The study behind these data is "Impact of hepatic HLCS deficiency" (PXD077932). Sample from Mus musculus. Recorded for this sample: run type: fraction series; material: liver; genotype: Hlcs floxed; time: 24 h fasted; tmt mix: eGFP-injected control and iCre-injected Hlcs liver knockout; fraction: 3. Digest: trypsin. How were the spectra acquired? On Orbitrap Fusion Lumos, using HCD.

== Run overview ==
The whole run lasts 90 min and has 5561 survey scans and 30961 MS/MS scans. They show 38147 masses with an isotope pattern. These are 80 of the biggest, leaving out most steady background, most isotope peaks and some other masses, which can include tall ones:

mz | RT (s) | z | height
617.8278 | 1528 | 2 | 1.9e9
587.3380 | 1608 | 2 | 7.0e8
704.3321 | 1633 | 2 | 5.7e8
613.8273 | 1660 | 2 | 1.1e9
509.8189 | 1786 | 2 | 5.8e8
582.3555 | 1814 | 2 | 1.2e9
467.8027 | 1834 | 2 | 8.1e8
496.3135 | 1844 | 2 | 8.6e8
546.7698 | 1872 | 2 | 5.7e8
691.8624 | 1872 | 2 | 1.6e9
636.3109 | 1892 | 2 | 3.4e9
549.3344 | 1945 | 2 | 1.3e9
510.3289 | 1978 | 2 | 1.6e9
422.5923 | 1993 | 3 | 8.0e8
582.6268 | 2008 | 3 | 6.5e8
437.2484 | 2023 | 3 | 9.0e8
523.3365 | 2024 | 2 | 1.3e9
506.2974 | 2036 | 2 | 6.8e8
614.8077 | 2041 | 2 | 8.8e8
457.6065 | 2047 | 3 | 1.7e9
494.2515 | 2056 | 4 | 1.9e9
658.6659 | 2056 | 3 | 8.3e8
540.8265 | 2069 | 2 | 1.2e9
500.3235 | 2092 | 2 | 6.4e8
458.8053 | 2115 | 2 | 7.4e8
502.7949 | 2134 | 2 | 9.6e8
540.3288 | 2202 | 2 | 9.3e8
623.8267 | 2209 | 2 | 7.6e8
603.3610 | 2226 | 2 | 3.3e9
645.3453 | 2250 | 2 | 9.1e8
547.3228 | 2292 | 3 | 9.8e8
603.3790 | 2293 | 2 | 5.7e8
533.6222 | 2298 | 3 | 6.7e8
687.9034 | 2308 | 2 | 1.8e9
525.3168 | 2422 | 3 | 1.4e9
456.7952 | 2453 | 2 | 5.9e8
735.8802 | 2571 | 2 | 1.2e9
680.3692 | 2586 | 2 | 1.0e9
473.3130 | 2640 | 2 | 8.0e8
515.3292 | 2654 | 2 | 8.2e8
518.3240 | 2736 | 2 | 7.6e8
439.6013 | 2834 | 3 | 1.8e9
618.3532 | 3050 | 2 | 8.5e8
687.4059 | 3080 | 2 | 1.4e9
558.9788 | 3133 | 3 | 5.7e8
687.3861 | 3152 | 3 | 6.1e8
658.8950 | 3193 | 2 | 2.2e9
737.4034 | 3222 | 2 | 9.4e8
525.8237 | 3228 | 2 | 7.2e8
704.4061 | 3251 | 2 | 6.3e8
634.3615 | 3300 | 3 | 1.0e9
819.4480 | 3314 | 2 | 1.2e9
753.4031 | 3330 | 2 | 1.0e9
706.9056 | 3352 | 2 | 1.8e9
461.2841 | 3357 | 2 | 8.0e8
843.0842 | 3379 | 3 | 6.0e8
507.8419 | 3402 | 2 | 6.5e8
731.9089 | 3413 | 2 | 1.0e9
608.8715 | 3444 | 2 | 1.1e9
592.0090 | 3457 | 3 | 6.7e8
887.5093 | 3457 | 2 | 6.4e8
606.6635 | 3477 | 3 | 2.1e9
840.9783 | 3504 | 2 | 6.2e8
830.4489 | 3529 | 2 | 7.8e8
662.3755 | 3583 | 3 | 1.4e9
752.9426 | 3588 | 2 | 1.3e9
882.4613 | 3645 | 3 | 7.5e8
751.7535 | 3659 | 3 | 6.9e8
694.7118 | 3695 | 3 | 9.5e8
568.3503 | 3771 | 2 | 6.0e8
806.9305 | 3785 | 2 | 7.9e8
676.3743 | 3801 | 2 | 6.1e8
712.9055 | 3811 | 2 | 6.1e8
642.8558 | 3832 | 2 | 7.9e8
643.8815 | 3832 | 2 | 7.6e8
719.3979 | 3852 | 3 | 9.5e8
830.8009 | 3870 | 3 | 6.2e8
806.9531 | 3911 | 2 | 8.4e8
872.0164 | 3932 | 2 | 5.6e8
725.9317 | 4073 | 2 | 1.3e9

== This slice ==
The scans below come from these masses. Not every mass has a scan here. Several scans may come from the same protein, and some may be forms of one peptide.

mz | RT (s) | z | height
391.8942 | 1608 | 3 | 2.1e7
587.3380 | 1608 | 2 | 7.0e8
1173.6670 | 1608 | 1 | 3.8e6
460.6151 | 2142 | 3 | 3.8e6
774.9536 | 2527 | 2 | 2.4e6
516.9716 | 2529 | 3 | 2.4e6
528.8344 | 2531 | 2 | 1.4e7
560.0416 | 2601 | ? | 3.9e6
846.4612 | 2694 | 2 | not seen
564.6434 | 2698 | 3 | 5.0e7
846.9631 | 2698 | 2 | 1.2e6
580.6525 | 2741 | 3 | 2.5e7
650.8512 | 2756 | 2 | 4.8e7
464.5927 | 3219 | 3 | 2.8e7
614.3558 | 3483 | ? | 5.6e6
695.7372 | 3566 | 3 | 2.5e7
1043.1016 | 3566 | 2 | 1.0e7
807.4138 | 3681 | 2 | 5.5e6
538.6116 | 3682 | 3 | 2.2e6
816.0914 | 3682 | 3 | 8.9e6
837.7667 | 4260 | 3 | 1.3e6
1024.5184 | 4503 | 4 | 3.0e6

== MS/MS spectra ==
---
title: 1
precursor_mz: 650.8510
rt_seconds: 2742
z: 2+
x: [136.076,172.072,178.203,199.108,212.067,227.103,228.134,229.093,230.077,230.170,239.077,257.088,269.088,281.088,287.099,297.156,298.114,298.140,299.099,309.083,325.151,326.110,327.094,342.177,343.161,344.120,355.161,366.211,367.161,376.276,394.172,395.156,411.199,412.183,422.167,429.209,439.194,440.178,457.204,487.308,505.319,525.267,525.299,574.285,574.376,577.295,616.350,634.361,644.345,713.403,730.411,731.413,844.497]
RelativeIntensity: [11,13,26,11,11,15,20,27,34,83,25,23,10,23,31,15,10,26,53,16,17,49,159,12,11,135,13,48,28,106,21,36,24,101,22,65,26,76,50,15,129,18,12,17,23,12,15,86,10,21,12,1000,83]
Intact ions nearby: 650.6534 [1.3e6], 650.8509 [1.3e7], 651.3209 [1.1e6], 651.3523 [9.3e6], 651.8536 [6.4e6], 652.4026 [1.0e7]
Fragment matches: 376.276 -> y1, 505.319 -> y2, 634.361 -> y3, 731.413 -> y4, 844.497 -> y5, 230.077 -> b2, 287.099 -> b3, 344.120 -> b4, 457.204 -> b5, 487.308 -> y2-H2O, 616.350 -> y3-H2O, 713.403 -> y4-H2O, 212.067 -> b2-H2O, 269.088 -> b3-H2O, 326.110 -> b4-H2O, 327.094 -> b4-NH3, 439.194 -> b5-H2O, 440.178 -> b5-NH3, 429.209 -> a5, 172.072 -> internal NG, 199.108 -> internal PE-CO, 227.103 -> internal PE, 228.134 -> internal GGL, 229.093 -> internal NGG, 342.177 -> internal NGGL, 230.170 -> whole tag
Suggested sequence: DNGGLIPEEK[TMT6plex] 99%
From: Cytochrome P450 1A2 (Cyp1a2, P00186)

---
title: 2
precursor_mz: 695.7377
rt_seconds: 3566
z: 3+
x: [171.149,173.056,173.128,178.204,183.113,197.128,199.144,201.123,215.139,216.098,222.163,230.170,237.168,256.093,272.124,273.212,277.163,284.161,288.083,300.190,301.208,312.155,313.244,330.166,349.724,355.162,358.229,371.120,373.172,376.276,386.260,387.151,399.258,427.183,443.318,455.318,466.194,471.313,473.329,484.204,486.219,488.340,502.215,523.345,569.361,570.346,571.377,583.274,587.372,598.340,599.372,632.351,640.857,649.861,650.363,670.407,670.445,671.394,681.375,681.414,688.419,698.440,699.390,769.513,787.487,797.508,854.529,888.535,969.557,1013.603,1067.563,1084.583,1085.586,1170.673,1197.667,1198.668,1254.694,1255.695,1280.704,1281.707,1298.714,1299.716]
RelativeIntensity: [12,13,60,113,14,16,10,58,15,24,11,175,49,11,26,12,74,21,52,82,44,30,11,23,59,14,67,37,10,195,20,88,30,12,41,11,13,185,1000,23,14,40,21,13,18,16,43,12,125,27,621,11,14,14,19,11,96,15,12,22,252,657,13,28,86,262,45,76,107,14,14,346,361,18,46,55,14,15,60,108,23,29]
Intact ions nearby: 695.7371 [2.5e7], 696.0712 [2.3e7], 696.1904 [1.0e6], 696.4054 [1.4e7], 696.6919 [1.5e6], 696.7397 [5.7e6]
Fragment matches: 376.276 -> y1, 473.329 -> y2, 237.168 -> y2^2, 587.372 -> y3, 688.419 -> y4, 787.487 -> y5, 888.535 -> y6, 301.208 -> b1, 358.229 -> b2, 471.313 -> b3, 599.372 -> b4, 698.440 -> b5, 797.508 -> b6, 854.529 -> b7, 969.557 -> b8, 1084.583 -> b9, 1197.667 -> b10, 1298.714 -> b11, 455.318 -> y2-H2O, 569.361 -> y3-H2O, 570.346 -> y3-NH3, 670.407 -> y4-H2O, 671.394 -> y4-NH3, 681.414 -> b5-NH3, 1067.563 -> b9-NH3, 1280.704 -> b11-H2O, 273.212 -> a1, 443.318 -> a3, 571.377 -> a4, 670.445 -> a5, 769.513 -> a6, 171.149 -> internal VV-CO, 173.056 -> internal GD, 173.128 -> internal TV-CO, 183.113 -> internal TV-H2O, 197.128 -> internal LT-H2O, 199.144 -> internal VV, 201.123 -> internal TV, 215.139 -> internal LT, 216.098 -> internal TN, 272.124 -> internal VGD, 288.083 -> internal GDD, 312.155 -> internal DLT-H2O, 330.166 -> internal DLT, 387.151 -> internal VGDD, 230.170 -> whole tag, 1085.586 -> b9 iso1, 1198.668 -> b10 iso1, 1299.716 -> b11 iso1
Suggested sequence: [TMT6plex]-AGIQVVGDDLTVTNPK[TMT6plex] 99%
From: Alpha-enolase (Eno1, P17182)

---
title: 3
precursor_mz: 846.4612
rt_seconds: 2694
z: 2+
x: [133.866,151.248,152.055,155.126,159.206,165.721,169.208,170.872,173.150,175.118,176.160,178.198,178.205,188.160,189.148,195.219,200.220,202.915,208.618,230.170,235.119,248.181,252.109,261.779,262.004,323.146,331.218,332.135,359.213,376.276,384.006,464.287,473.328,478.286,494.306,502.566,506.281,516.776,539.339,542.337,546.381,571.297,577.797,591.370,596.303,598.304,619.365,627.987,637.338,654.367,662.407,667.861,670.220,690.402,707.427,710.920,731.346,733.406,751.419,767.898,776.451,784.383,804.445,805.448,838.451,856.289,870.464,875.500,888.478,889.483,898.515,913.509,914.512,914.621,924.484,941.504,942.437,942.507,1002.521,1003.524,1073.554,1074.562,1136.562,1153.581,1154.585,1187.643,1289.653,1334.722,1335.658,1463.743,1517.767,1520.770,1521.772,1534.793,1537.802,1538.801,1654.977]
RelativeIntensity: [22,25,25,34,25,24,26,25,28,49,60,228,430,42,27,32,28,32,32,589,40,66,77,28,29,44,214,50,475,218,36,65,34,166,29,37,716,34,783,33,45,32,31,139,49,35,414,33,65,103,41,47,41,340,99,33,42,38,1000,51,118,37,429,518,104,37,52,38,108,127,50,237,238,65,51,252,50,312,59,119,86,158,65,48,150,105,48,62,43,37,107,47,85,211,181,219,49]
Fragment matches: 376.276 -> y1, 539.339 -> y2, 654.367 -> y3, 751.419 -> y4, 888.478 -> y5, 1002.521 -> y6, 1073.554 -> y7, 359.213 -> b1, 506.281 -> b2, 619.365 -> b3, 690.402 -> b4, 804.445 -> b5, 941.504 -> b6, 1153.581 -> b8, 637.338 -> y3-NH3, 733.406 -> y4-H2O, 870.464 -> y5-H2O, 924.484 -> b6-NH3, 1136.562 -> b8-NH3, 331.218 -> a1, 478.286 -> a2, 591.370 -> a3, 662.407 -> a4, 776.451 -> a5, 913.509 -> a6, 235.119 -> internal HP, 252.109 -> internal NH, 323.146 -> internal ANH, 230.170 -> whole tag, 914.512 -> a6 iso1
Suggested sequence: [TMT6plex]-EFIANHPDYK[TMT6plex] 99%
From: Glutamate--cysteine ligase catalytic subunit (Gclc, P97494)

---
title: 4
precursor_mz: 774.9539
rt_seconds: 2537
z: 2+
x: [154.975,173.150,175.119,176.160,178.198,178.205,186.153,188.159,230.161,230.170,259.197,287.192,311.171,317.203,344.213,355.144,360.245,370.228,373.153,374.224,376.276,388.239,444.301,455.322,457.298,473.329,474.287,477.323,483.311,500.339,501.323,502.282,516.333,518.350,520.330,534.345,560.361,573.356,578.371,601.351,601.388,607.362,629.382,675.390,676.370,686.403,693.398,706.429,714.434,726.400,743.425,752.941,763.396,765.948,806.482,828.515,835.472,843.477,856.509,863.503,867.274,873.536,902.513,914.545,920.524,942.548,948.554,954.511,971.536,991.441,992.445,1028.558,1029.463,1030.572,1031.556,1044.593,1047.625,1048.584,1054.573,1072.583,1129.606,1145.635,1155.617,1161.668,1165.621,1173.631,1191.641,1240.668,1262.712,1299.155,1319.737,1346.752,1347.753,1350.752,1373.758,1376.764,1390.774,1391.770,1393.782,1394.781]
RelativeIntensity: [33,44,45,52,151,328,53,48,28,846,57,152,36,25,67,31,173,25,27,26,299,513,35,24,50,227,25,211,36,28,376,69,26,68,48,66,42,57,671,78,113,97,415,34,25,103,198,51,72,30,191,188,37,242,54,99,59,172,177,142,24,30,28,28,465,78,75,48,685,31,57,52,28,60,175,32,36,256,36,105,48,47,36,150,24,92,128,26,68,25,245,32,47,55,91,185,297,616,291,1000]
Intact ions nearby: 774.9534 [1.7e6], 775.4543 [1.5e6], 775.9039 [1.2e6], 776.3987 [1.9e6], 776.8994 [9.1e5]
Fragment matches: 376.276 -> y1, 477.323 -> y2, 578.371 -> y3, 693.398 -> y4, 806.482 -> y5, 863.503 -> y6, 920.524 -> y7, 1048.584 -> y8, 1161.668 -> y9, 1262.712 -> y10, 287.192 -> b1, 388.239 -> b2, 501.323 -> b3, 629.382 -> b4, 686.403 -> b5, 743.425 -> b6, 856.509 -> b7, 971.536 -> b8, 1072.583 -> b9, 1173.631 -> b10, 560.361 -> y3-H2O, 675.390 -> y4-H2O, 676.370 -> y4-NH3, 902.513 -> y7-H2O, 1030.572 -> y8-H2O, 1031.556 -> y8-NH3, 370.228 -> b2-H2O, 483.311 -> b3-H2O, 726.400 -> b6-NH3, 954.511 -> b8-NH3, 1054.573 -> b9-H2O, 1155.617 -> b10-H2O, 259.197 -> a1, 360.245 -> a2, 473.329 -> a3, 601.388 -> a4, 828.515 -> a7, 1044.593 -> a9, 1145.635 -> a10, 765.948 -> p-H2O^2, 230.170 -> whole tag
Suggested sequence: [TMT6plex]-GTIQGGLDTTK[TMT6plex] 99%
From: Perilipin-4 (Plin4, O88492)

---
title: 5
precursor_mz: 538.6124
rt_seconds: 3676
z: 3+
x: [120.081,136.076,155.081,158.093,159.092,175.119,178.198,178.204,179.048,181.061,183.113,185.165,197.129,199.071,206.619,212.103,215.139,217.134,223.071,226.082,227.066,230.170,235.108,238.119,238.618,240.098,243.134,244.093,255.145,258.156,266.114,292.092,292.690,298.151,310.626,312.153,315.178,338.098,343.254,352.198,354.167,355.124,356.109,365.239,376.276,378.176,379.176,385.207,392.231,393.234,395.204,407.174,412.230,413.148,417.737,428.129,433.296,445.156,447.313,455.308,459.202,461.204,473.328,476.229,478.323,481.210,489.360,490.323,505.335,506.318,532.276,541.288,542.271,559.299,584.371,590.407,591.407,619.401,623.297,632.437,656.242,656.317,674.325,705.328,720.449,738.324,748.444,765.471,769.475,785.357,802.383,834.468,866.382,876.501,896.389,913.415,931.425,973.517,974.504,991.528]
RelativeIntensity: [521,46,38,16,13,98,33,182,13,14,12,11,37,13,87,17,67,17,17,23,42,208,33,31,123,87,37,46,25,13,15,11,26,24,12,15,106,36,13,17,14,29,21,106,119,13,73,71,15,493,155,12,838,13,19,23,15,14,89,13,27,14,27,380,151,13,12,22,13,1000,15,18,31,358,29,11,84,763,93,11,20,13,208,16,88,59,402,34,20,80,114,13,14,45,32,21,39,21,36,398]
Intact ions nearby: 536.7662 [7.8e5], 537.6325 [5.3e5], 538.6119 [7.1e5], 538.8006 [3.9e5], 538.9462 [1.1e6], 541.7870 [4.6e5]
Fragment matches: 175.119 -> y1, 379.176 -> y3, 476.229 -> y4, 238.618 -> y4^2, 623.297 -> y5, 312.153 -> y5^2, 738.324 -> y6, 866.382 -> y7, 393.234 -> b1, 506.318 -> b2, 619.401 -> b3, 748.444 -> b4, 876.501 -> b5, 991.528 -> b6, 158.093 -> y1-NH3, 258.156 -> y2-CH4SO, 315.178 -> y3-CH4SO, 412.230 -> y4-CH4SO, 459.202 -> y4-NH3, 206.619 -> y4-CH4SO^2, 559.299 -> y5-CH4SO, 674.325 -> y6-CH4SO, 802.383 -> y7-CH4SO, 931.425 -> y8-CH4SO, 973.517 -> b6-H2O, 974.504 -> b6-NH3, 365.239 -> a1, 478.323 -> a2, 591.407 -> a3, 720.449 -> a4, 155.081 -> internal PG, 215.139 -> internal LE-CO, 243.134 -> internal LE, 244.093 -> internal QD, 120.081 -> imm. F, 136.076 -> imm. Y, 230.170 -> whole tag
Suggested sequence: [TMT6plex]-YLLEQDFPGM[Oxidation]R 99%
From: EH domain-containing protein 3 (Ehd3, Q9QXY6) (or a close relative)

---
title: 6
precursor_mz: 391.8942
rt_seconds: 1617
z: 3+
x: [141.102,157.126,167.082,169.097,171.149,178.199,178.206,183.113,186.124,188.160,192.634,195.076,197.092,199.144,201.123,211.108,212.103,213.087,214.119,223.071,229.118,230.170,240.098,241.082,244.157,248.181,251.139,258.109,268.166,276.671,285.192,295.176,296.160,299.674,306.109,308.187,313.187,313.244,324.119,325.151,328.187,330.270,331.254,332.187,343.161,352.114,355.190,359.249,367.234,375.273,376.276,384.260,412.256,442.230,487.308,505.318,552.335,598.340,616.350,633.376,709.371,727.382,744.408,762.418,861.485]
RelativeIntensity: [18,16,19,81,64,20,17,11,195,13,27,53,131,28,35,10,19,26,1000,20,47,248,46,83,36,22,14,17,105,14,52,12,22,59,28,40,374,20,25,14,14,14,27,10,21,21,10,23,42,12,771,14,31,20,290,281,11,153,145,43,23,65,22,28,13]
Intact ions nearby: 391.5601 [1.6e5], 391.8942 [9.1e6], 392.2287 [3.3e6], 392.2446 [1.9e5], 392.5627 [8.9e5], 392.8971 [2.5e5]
Fragment matches: 376.276 -> y1, 505.318 -> y2, 633.376 -> y3, 762.418 -> y4, 861.485 -> y5, 214.119 -> b2, 313.187 -> b3, 412.256 -> b4, 359.249 -> y1-NH3, 487.308 -> y2-H2O, 244.157 -> y2-H2O^2, 616.350 -> y3-NH3, 308.187 -> y3-H2O^2, 744.408 -> y4-H2O, 197.092 -> b2-NH3, 295.176 -> b3-H2O, 296.160 -> b3-NH3, 186.124 -> a2, 285.192 -> a3, 384.260 -> a4, 171.149 -> internal VV-CO, 199.144 -> internal VV, 201.123 -> internal VE-CO, 211.108 -> internal VE-H2O, 229.118 -> internal VE, 240.098 -> internal EQ-H2O, 258.109 -> internal EQ, 328.187 -> internal VVE, 442.230 -> internal NVVE, 230.170 -> whole tag
Suggested sequence: VNVVEQEK[TMT6plex] 99%
From: Alpha-enolase (Eno1, P17182)

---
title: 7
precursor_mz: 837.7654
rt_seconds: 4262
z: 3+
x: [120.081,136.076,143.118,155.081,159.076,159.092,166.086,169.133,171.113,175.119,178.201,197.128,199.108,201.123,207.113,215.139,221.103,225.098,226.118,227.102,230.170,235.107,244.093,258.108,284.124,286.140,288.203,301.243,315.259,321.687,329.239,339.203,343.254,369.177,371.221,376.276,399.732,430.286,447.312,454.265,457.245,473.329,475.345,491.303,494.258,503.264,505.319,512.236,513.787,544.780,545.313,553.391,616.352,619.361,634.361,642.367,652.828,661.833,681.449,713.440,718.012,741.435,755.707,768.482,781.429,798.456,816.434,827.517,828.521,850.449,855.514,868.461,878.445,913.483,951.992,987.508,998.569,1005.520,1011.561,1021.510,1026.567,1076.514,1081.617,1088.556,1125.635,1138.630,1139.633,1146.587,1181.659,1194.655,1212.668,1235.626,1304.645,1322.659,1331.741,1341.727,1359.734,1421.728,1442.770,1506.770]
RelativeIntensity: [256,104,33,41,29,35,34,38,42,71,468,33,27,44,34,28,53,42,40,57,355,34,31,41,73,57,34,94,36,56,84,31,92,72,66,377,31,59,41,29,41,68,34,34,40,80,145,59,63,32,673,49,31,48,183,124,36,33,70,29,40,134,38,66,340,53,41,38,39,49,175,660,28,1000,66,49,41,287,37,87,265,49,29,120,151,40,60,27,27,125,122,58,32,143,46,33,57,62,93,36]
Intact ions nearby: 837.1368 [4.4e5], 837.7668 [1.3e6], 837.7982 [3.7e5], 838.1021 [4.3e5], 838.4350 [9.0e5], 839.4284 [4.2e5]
Fragment matches: 376.276 -> y1, 505.319 -> y2, 634.361 -> y3, 781.429 -> y4, 868.461 -> y5, 1005.520 -> y6, 503.264 -> y6^2, 329.239 -> b1, 430.286 -> b2, 545.313 -> b3, 642.367 -> b4, 741.435 -> b5, 798.456 -> b6, 913.483 -> b7, 1026.567 -> b8, 1125.635 -> b9, 1212.668 -> b10, 1359.734 -> b11, 1506.770 -> b12, 616.352 -> y3-H2O, 850.449 -> y5-H2O, 987.508 -> y6-H2O, 494.258 -> y6-H2O^2, 1088.556 -> y7-CH4SO, 1235.626 -> y8-CH4SO, 1322.659 -> y9-CH4SO, 1421.728 -> y10-CH4SO, 1194.655 -> b10-H2O, 1341.727 -> b11-H2O, 1442.770 -> b12-CH4SO, 301.243 -> a1, 713.440 -> a5, 998.569 -> a8, 1331.741 -> a11, 816.434 -> p-CH4SO^3, 169.133 -> internal PV-CO, 197.128 -> internal PV, 207.113 -> internal SF-CO, 225.098 -> internal HS, 235.107 -> internal SF, 286.140 -> internal GDI, 369.177 -> internal DPVG, 120.081 -> imm. F, 230.170 -> whole tag
Suggested sequence: [TMT6plex]-VTDPVGDIVSFM[Oxidation]HSFEEK[TMT6plex] 99%
From: FAS-associated factor 2 (Faf2, Q3TDN2)

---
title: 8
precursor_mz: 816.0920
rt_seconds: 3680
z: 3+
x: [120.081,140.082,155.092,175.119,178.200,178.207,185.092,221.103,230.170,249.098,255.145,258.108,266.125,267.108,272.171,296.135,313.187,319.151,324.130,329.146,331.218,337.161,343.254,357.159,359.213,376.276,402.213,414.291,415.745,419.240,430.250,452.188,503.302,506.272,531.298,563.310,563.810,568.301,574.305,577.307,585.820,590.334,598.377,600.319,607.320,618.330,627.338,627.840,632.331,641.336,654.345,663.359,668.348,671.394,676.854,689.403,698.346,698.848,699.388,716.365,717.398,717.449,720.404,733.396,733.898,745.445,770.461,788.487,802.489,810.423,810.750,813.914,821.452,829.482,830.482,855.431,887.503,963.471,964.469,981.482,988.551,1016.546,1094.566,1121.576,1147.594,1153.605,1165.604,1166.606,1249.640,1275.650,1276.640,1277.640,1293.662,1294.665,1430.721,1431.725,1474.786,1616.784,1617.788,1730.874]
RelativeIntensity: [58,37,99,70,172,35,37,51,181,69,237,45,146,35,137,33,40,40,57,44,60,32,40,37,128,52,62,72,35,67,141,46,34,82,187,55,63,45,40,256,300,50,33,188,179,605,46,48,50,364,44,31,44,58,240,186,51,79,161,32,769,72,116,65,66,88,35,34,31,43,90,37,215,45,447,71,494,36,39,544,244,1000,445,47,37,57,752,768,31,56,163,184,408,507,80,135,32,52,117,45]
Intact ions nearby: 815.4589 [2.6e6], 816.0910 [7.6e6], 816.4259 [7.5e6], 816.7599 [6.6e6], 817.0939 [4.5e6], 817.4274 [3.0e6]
Fragment matches: 175.119 -> y1, 272.171 -> y2, 419.240 -> y3, 506.272 -> y4, 607.320 -> y5, 720.404 -> y6, 821.452 -> y7, 981.482 -> y8, 1094.566 -> y9, 1165.604 -> y10, 1293.662 -> y11, 1430.721 -> y12, 1616.784 -> y14, 359.213 -> b1, 430.250 -> b2, 531.298 -> b3, 618.330 -> b4, 717.398 -> b5, 830.482 -> b6, 887.503 -> b7, 1016.546 -> b8, 1153.605 -> b9, 577.307 -> b9^2, 641.336 -> b10^2, 676.854 -> b11^2, 733.396 -> b12^2, 255.145 -> y2-NH3, 402.213 -> y3-NH3, 963.471 -> y8-H2O, 1147.594 -> y10-H2O, 574.305 -> y10-H2O^2, 1275.650 -> y11-H2O, 1276.640 -> y11-NH3, 600.319 -> b4-H2O, 699.388 -> b5-H2O, 568.301 -> b9-H2O^2, 632.331 -> b10-H2O^2, 331.218 -> a1, 503.302 -> a3, 590.334 -> a4, 689.403 -> a5, 802.489 -> a6, 988.551 -> a8, 810.423 -> p-NH3^3, 249.098 -> internal EH-H2O, 266.125 -> internal HQ, 267.108 -> internal EH, 313.187 -> internal QAL, 324.130 -> internal GEH, 337.161 -> internal HQA, 452.188 -> internal GEHQ, 120.081 -> imm. F, 230.170 -> whole tag, 733.898 -> b12^2 iso1, 810.750 -> p-NH3^3 iso1, 964.469 -> y8-H2O iso1, 1166.606 -> y10 iso1, 1277.640 -> y11-NH3 iso1, 1294.665 -> y11 iso1, 1431.725 -> y12 iso1
Suggested sequence: [TMT6plex]-EATSVLGEHQALC[Carbamidomethyl]TITSFPR 99%
From: Glutamate--cysteine ligase catalytic subunit (Gclc, P97494)

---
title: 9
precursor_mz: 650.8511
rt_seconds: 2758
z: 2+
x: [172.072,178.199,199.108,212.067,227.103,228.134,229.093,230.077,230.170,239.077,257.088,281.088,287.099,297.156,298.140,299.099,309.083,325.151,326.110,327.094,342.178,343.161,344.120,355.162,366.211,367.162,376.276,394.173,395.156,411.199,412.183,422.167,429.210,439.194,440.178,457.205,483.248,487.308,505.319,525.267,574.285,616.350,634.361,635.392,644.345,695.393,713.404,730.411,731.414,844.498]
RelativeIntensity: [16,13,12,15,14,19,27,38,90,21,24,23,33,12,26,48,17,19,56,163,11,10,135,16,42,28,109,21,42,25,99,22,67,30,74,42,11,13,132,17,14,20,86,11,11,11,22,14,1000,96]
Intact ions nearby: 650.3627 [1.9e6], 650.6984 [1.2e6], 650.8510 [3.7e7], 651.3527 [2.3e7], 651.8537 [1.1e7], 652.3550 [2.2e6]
The same precursor as scan 1 and at about the same time. Shared peaks include scan 1's b3, b4, b5, y1, y2, y3, y4 and y5.
Fragment matches: 376.276 -> y1, 505.319 -> y2, 634.361 -> y3, 731.414 -> y4, 844.498 -> y5, 230.077 -> b2, 287.099 -> b3, 344.120 -> b4, 457.205 -> b5, 487.308 -> y2-H2O, 616.350 -> y3-H2O, 713.404 -> y4-H2O, 212.067 -> b2-H2O, 326.110 -> b4-H2O, 327.094 -> b4-NH3, 439.194 -> b5-H2O, 440.178 -> b5-NH3, 429.210 -> a5, 172.072 -> internal NG, 199.108 -> internal PE-CO, 227.103 -> internal PE, 228.134 -> internal GGL, 229.093 -> internal NGG, 342.178 -> internal NGGL, 230.170 -> whole tag
Suggested sequence: DNGGLIPEEK[TMT6plex] 99%
From: Cytochrome P450 1A2 (Cyp1a2, P00186)

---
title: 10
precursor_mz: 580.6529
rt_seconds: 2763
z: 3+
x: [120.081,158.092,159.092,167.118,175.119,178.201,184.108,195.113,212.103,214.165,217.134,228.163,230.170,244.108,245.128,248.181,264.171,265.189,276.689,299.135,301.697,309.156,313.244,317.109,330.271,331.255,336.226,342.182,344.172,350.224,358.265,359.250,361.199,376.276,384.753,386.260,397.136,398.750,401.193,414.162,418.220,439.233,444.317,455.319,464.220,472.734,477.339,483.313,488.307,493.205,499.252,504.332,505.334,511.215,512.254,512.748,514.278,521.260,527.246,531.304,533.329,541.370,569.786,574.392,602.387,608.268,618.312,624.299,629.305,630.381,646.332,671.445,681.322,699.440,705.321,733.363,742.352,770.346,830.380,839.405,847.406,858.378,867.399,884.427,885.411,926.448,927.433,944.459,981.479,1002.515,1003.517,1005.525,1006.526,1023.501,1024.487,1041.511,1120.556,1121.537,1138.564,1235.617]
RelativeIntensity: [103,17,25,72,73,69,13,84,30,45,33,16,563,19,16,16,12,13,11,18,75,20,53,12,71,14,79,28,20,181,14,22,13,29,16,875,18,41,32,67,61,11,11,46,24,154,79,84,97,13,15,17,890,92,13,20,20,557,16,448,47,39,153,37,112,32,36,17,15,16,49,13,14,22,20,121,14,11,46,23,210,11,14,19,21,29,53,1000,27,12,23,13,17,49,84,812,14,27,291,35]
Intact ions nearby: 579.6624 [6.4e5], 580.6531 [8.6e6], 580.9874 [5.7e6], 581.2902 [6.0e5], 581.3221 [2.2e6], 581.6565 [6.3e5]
Fragment matches: 175.119 -> y1, 361.199 -> y2, 418.220 -> y3, 531.304 -> y4, 646.332 -> y5, 733.363 -> y6, 847.406 -> y7, 944.459 -> y8, 472.734 -> y8^2, 1041.511 -> y9, 521.260 -> y9^2, 1138.564 -> y10, 569.786 -> y10^2, 1235.617 -> y11, 618.312 -> y11^2, 505.334 -> b2, 602.387 -> b3, 301.697 -> b3^2, 699.440 -> b4, 350.224 -> b4^2, 398.750 -> b5^2, 158.092 -> y1-NH3, 344.172 -> y2-NH3, 401.193 -> y3-NH3, 514.278 -> y4-NH3, 629.305 -> y5-NH3, 830.380 -> y7-NH3, 926.448 -> y8-H2O, 927.433 -> y8-NH3, 464.220 -> y8-NH3^2, 1023.501 -> y9-H2O, 1024.487 -> y9-NH3, 512.254 -> y9-H2O^2, 512.748 -> y9-NH3^2, 1120.556 -> y10-H2O, 1121.537 -> y10-NH3, 488.307 -> b2-NH3, 477.339 -> a2, 574.392 -> a3, 671.445 -> a4, 167.118 -> internal PP-CO, 184.108 -> internal PN-CO, 195.113 -> internal PP, 212.103 -> internal PN, 244.108 -> internal GW, 299.135 -> internal PNS, 309.156 -> internal PPN, 317.109 -> internal NSD, 414.162 -> internal PNSD, 455.319 -> internal K[TMT6plex]P, 511.215 -> internal PPNSD, 527.246 -> internal PNSDI, 608.268 -> internal PPPNSD, 624.299 -> internal PPNSDI, 120.081 -> imm. F, 159.092 -> imm. W, 230.170 -> whole tag
Suggested sequence: FK[TMT6plex]PPPPNSDIGWR 99%
From: Glutamate--cysteine ligase catalytic subunit (Gclc, P97494)

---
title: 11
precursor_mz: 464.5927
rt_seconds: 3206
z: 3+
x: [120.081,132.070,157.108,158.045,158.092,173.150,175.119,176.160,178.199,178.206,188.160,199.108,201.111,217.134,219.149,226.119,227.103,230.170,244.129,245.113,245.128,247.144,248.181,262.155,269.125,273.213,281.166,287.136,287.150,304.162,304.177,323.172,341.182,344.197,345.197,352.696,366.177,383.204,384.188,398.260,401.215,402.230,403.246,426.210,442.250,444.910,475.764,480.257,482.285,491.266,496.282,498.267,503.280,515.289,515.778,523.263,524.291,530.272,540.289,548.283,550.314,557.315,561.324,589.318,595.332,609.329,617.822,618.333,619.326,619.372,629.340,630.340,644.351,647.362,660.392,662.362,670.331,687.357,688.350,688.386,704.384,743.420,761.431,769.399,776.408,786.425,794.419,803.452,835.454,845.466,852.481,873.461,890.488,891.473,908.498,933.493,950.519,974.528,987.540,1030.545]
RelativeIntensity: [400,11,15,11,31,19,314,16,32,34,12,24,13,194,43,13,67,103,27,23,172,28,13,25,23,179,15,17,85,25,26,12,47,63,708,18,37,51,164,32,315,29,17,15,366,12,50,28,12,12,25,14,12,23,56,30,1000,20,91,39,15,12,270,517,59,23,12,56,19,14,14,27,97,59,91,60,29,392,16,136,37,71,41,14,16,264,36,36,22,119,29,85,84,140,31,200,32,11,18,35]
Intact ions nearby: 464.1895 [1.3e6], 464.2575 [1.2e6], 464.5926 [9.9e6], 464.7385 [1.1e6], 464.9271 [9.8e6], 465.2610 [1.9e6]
Fragment matches: 175.119 -> y1, 304.162 -> y2, 401.215 -> y3, 201.111 -> y3^2, 557.315 -> y4, 704.384 -> y5, 352.696 -> y5^2, 803.452 -> y6, 402.230 -> y6^2, 950.519 -> y7, 475.764 -> y7^2, 524.291 -> y8^2, 345.197 -> b1, 442.250 -> b2, 589.318 -> b3, 688.386 -> b4, 835.454 -> b5, 496.282 -> b6^2, 609.329 -> b8^2, 157.108 -> y1-H2O, 158.092 -> y1-NH3, 287.136 -> y2-NH3, 383.204 -> y3-H2O, 384.188 -> y3-NH3, 540.289 -> y4-NH3, 687.357 -> y5-NH3, 786.425 -> y6-NH3, 933.493 -> y7-NH3, 1030.545 -> y8-NH3, 515.289 -> y8-H2O^2, 515.778 -> y8-NH3^2, 974.528 -> b6-NH3, 561.324 -> a3, 660.392 -> a4, 199.108 -> internal PE-CO, 217.134 -> internal PF-CO, 219.149 -> internal FV-CO, 227.103 -> internal PE, 245.128 -> internal PF, 247.144 -> internal FV, 304.177 -> internal FR, 344.197 -> internal PFV, 403.246 -> internal VFR, 491.266 -> internal PFVF, 530.272 -> internal FRPE, 550.314 -> internal FVFR, 647.362 -> internal PFVFR, 120.081 -> imm. F, 230.170 -> whole tag
Suggested sequence: [TMT6plex]-DPFVFRPER 99%
From: Cytochrome P450 1A2 (Cyp1a2, P00186)

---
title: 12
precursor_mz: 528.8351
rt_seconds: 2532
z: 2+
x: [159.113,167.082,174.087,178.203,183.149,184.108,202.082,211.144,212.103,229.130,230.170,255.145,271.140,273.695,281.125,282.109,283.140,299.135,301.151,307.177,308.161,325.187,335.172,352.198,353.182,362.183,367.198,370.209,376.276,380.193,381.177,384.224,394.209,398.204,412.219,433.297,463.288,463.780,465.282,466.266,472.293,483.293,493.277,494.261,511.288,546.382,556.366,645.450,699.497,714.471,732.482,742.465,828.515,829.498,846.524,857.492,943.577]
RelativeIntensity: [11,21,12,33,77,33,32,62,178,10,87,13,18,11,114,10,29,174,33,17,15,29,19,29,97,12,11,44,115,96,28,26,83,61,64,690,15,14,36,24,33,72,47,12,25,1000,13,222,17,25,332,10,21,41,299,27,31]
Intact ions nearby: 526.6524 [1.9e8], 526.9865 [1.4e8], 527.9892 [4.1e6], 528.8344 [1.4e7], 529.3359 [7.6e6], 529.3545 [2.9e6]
Fragment matches: 376.276 -> y1, 433.297 -> y2, 546.382 -> y3, 645.450 -> y4, 732.482 -> y5, 846.524 -> y6, 943.577 -> y7, 472.293 -> y7^2, 211.144 -> b2, 325.187 -> b3, 412.219 -> b4, 511.288 -> b5, 714.471 -> y5-H2O, 828.515 -> y6-H2O, 829.498 -> y6-NH3, 463.288 -> y7-H2O^2, 463.780 -> y7-NH3^2, 307.177 -> b3-H2O, 308.161 -> b3-NH3, 394.209 -> b4-H2O, 493.277 -> b5-H2O, 494.261 -> b5-NH3, 183.149 -> a2, 384.224 -> a4, 483.293 -> a5, 174.087 -> internal NS-CO, 184.108 -> internal PN-CO, 202.082 -> internal NS, 212.103 -> internal PN, 281.125 -> internal PNS-H2O, 283.140 -> internal NSV-H2O, 299.135 -> internal PNS, 301.151 -> internal NSV, 398.204 -> internal PNSV, 230.170 -> whole tag
Suggested sequence: LPNSVLGK[TMT6plex] 99%
From: EH domain-containing protein 3 (Ehd3, Q9QXY6) (or a close relative)

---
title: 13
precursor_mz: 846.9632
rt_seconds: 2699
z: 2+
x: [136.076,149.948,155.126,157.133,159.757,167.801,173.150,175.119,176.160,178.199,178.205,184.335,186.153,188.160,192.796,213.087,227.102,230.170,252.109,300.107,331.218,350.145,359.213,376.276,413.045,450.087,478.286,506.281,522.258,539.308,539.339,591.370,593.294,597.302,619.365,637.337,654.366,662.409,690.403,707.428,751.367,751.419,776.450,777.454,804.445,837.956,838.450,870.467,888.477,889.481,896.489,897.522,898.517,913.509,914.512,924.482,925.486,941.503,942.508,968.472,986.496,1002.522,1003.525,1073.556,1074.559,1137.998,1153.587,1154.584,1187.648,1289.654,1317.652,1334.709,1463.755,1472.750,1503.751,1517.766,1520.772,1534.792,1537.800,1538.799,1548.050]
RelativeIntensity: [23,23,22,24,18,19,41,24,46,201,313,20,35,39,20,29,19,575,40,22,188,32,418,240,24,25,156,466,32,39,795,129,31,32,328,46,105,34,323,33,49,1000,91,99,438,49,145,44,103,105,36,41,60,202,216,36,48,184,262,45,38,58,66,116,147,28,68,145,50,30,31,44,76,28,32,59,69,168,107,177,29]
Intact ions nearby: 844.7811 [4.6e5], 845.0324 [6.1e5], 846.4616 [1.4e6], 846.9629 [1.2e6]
Fragment matches: 376.276 -> y1, 539.339 -> y2, 654.366 -> y3, 751.419 -> y4, 888.477 -> y5, 1002.522 -> y6, 1073.556 -> y7, 359.213 -> b1, 506.281 -> b2, 619.365 -> b3, 690.403 -> b4, 804.445 -> b5, 941.503 -> b6, 1153.587 -> b8, 637.337 -> y3-NH3, 870.467 -> y5-H2O, 924.482 -> b6-NH3, 331.218 -> a1, 478.286 -> a2, 591.370 -> a3, 662.409 -> a4, 776.450 -> a5, 913.509 -> a6, 837.956 -> p-NH3^2, 213.087 -> internal PD, 252.109 -> internal NH, 350.145 -> internal HPD, 136.076 -> imm. Y, 230.170 -> whole tag, 777.454 -> a5 iso1, 838.450 -> p-NH3^2 iso1, 889.481 -> y5 iso1, 914.512 -> a6 iso1, 925.486 -> b6-NH3 iso1, 942.508 -> b6 iso1, 1003.525 -> y6 iso1, 1074.559 -> y7 iso1, 1154.584 -> b8 iso1
Suggested sequence: [TMT6plex]-EFIANHPDYK[TMT6plex] at M+1 99%
From: Glutamate--cysteine ligase catalytic subunit (Gclc, P97494)

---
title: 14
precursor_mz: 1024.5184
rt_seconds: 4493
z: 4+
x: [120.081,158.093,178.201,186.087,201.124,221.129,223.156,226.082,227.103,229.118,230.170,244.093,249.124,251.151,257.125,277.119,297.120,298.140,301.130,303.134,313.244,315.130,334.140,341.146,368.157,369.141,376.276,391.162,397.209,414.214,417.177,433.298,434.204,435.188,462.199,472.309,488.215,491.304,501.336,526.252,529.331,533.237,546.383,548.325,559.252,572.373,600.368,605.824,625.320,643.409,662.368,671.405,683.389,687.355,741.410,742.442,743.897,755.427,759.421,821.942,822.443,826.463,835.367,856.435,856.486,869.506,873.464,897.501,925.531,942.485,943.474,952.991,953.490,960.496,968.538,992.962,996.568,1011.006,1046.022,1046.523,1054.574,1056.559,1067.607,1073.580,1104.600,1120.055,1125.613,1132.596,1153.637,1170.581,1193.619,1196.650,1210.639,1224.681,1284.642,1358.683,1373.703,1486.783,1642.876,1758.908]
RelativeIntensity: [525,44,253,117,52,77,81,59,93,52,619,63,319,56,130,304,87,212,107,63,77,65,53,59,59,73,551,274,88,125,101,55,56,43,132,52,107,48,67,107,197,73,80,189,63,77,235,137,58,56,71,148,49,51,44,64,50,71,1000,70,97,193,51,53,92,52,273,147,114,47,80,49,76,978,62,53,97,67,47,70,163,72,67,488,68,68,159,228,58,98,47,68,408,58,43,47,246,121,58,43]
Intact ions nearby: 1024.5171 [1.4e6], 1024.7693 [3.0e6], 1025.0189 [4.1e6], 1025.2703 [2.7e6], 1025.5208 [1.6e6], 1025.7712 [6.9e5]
Fragment matches: 376.276 -> y1, 491.304 -> y2, 548.325 -> y3, 662.368 -> y4, 759.421 -> y5, 873.464 -> y6, 960.496 -> y7, 1073.580 -> y8, 1210.639 -> y9, 605.824 -> y9^2, 1373.703 -> y10, 687.355 -> y10^2, 1486.783 -> y11, 743.897 -> y11^2, 1642.876 -> y13, 821.942 -> y13^2, 952.991 -> y15^2, 1046.022 -> y17^2, 856.435 -> y21^3, 277.119 -> b2, 391.162 -> b3, 462.199 -> b4, 533.237 -> b5, 1132.596 -> b9, 1358.683 -> b11, 741.410 -> y5-H2O, 942.485 -> y7-H2O, 943.474 -> y7-NH3, 1056.559 -> y8-NH3, 1193.619 -> y9-NH3, 249.124 -> a2, 434.204 -> a4, 1104.600 -> a9, 158.093 -> internal NA-CO, 186.087 -> internal NA, 201.124 -> internal VT, 223.156 -> internal HI-CO, 226.082 -> internal EN-H2O, 227.103 -> internal PE, 229.118 -> internal VE, 244.093 -> internal EN, 251.151 -> internal HI, 257.125 -> internal NAA, 297.120 -> internal ENA-H2O, 298.140 -> internal PEA, 301.130 -> internal YH, 315.130 -> internal ENA, 334.140 -> internal FAD, 397.209 -> internal PEAV, 414.214 -> internal LYH, 435.188 -> internal TFAD, 472.309 -> internal NK[TMT6plex], 526.252 -> internal PEAVE, 529.331 -> internal GNK[TMT6plex], 600.368 -> internal AGNK[TMT6plex], 625.320 -> internal PEAVEV, 120.081 -> imm. F, 230.170 -> whole tag, 822.443 -> y13^2 iso1, 953.490 -> y15^2 iso1, 1046.523 -> y17^2 iso1
Suggested sequence: FENAAAGNK[TMT6plex]PEAVEVTFADFDGVLYHISNPNGDK[TMT6plex] 99%
From: Actin-related protein 2/3 complex subunit 2 (Arpc2, Q9CVB6)

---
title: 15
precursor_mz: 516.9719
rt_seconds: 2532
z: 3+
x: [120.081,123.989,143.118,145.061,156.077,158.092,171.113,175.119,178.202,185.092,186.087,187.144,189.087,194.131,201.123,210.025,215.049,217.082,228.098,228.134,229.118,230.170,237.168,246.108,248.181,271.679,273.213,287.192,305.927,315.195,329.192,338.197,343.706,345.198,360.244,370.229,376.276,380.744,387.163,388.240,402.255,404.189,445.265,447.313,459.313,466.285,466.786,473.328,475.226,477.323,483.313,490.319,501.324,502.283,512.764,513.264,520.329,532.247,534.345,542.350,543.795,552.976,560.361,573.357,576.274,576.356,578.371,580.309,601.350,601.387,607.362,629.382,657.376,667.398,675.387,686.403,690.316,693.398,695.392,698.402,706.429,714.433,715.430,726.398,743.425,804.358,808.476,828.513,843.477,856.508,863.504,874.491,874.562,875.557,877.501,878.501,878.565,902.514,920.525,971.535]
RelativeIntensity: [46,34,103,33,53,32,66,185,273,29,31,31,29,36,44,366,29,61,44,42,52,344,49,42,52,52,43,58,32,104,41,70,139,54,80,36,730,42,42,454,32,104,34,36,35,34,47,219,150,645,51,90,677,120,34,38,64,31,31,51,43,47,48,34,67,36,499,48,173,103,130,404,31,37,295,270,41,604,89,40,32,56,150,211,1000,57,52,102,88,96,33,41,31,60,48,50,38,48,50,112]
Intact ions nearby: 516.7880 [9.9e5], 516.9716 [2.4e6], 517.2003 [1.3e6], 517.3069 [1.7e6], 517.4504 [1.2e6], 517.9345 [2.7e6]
The same neutral mass as scan 4, in a different charge state and at about the same time. Recurring here: that scan's b7, b8, y1, y2, y3, y4, y6 and y7.
Fragment matches: 376.276 -> y1, 477.323 -> y2, 578.371 -> y3, 693.398 -> y4, 863.504 -> y6, 920.525 -> y7, 287.192 -> b1, 388.240 -> b2, 501.324 -> b3, 629.382 -> b4, 686.403 -> b5, 743.425 -> b6, 856.508 -> b7, 971.535 -> b8, 459.313 -> y2-H2O, 560.361 -> y3-H2O, 675.387 -> y4-H2O, 338.197 -> y4-H2O^2, 902.514 -> y7-H2O, 370.229 -> b2-H2O, 483.313 -> b3-H2O, 726.398 -> b6-NH3, 360.244 -> a2, 473.328 -> a3, 601.387 -> a4, 715.430 -> a6, 828.513 -> a7, 143.118 -> internal GL-CO, 158.092 -> internal QG-CO, 171.113 -> internal GL, 186.087 -> internal QG, 189.087 -> internal DT-CO, 201.123 -> internal LD-CO, 217.082 -> internal DT, 228.134 -> internal GGL, 229.118 -> internal LD, 230.170 -> whole tag
Suggested sequence: [TMT6plex]-GTIQGGLDTTK[TMT6plex] 99%
From: Perilipin-4 (Plin4, O88492)

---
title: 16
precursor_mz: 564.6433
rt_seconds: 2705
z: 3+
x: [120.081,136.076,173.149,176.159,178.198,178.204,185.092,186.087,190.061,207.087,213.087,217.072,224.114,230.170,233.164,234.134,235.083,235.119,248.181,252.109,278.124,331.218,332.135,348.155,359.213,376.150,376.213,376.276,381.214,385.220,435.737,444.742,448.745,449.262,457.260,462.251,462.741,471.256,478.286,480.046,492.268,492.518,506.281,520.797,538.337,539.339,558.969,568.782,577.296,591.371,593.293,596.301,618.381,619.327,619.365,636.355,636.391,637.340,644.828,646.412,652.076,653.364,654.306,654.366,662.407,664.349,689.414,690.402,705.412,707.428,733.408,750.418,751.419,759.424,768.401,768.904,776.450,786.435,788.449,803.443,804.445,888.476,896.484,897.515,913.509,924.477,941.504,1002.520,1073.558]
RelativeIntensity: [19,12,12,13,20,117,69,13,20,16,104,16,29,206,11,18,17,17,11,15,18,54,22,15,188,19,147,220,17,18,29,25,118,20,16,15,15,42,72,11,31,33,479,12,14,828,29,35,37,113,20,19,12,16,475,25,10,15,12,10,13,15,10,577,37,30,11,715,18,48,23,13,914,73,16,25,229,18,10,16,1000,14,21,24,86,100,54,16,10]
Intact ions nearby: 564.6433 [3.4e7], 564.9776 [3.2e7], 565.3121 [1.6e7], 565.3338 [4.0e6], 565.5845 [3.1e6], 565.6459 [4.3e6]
The same neutral mass as scan 3, in a different charge state and at about the same time. The peaks in common include that scan's b6, y1, y2, y3, y4, y5, y6 and y7.
Fragment matches: 376.276 -> y1, 539.339 -> y2, 654.366 -> y3, 751.419 -> y4, 376.213 -> y4^2, 888.476 -> y5, 444.742 -> y5^2, 1002.520 -> y6, 1073.558 -> y7, 359.213 -> b1, 506.281 -> b2, 619.365 -> b3, 690.402 -> b4, 804.445 -> b5, 941.504 -> b6, 471.256 -> b6^2, 577.296 -> b8^2, 636.355 -> y3-H2O, 637.340 -> y3-NH3, 733.408 -> y4-H2O, 435.737 -> y5-H2O^2, 786.435 -> b5-H2O, 924.477 -> b6-NH3, 462.251 -> b6-H2O^2, 462.741 -> b6-NH3^2, 568.782 -> b8-NH3^2, 331.218 -> a1, 478.286 -> a2, 591.371 -> a3, 662.407 -> a4, 776.450 -> a5, 913.509 -> a6, 558.969 -> p-NH3^3, 185.092 -> internal PD-CO, 186.087 -> internal AN, 213.087 -> internal PD, 224.114 -> internal NH-CO, 235.119 -> internal HP, 252.109 -> internal NH, 376.150 -> internal PDY, 120.081 -> imm. F, 136.076 -> imm. Y, 230.170 -> whole tag
Suggested sequence: [TMT6plex]-EFIANHPDYK[TMT6plex] 99%
From: Glutamate--cysteine ligase catalytic subunit (Gclc, P97494)

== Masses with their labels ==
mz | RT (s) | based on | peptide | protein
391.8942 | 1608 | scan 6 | VNVVEQEK[TMT6plex] | Eno1
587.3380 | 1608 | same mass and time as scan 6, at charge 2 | VNVVEQEK[TMT6plex] | Eno1
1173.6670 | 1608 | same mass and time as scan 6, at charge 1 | VNVVEQEK[TMT6plex] | Eno1
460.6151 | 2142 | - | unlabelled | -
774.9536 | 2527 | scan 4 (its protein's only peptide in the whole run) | [TMT6plex]-GTIQGGLDTTK[TMT6plex] | Plin4 (rests on one peptide)
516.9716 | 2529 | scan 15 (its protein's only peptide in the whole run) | [TMT6plex]-GTIQGGLDTTK[TMT6plex] | Plin4 (rests on one peptide)
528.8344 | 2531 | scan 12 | LPNSVLGK[TMT6plex] | Ehd3 (or a close relative)
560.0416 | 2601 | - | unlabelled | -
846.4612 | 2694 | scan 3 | [TMT6plex]-EFIANHPDYK[TMT6plex] | Gclc
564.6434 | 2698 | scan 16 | [TMT6plex]-EFIANHPDYK[TMT6plex] | Gclc
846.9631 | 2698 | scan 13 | [TMT6plex]-EFIANHPDYK[TMT6plex] at M+1 | Gclc
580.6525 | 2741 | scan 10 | FK[TMT6plex]PPPPNSDIGWR | Gclc
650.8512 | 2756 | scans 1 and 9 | DNGGLIPEEK[TMT6plex] | Cyp1a2
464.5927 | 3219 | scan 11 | [TMT6plex]-DPFVFRPER | Cyp1a2
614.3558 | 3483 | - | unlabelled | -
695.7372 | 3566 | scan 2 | [TMT6plex]-AGIQVVGDDLTVTNPK[TMT6plex] | Eno1
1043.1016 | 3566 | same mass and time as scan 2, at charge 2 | [TMT6plex]-AGIQVVGDDLTVTNPK[TMT6plex] | Eno1
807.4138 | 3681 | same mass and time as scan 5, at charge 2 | [TMT6plex]-YLLEQDFPGM[Oxidation]R | Ehd3 (or a close relative)
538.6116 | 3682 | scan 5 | [TMT6plex]-YLLEQDFPGM[Oxidation]R | Ehd3 (or a close relative)
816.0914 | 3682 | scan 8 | [TMT6plex]-EATSVLGEHQALC[Carbamidomethyl]TITSFPR | Gclc
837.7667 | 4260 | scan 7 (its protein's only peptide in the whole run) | [TMT6plex]-VTDPVGDIVSFM[Oxidation]HSFEEK[TMT6plex] | Faf2 (rests on one peptide)
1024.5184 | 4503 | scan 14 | FENAAAGNK[TMT6plex]PEAVEVTFADFDGVLYHISNPNGDK[TMT6plex] | Arpc2

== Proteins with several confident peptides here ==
- Scans 1, 9 and 11: 2 peptides of Cytochrome P450 1A2 (Cyp1a2, P00186). These scans cover residues 295-304 and 421-429 of its 513 residues.
- Scans 2 and 6: 2 peptides of Alpha-enolase (Eno1, P17182). These scans cover residues 82-89 and 311-326 of its 434 residues.
- Scans 3, 8, 10, 13 and 16: 3 peptides of Glutamate--cysteine ligase catalytic subunit (Gclc, P97494). These scans cover residues 130-149, 411-423 and 579-588 of its 637 residues.
- Scans 5 and 12: 2 peptides of EH domain-containing protein 3 (Ehd3, Q9QXY6). These scans cover residues 77-87 and 476-483 of its 535 residues. Each could also come from a close relative.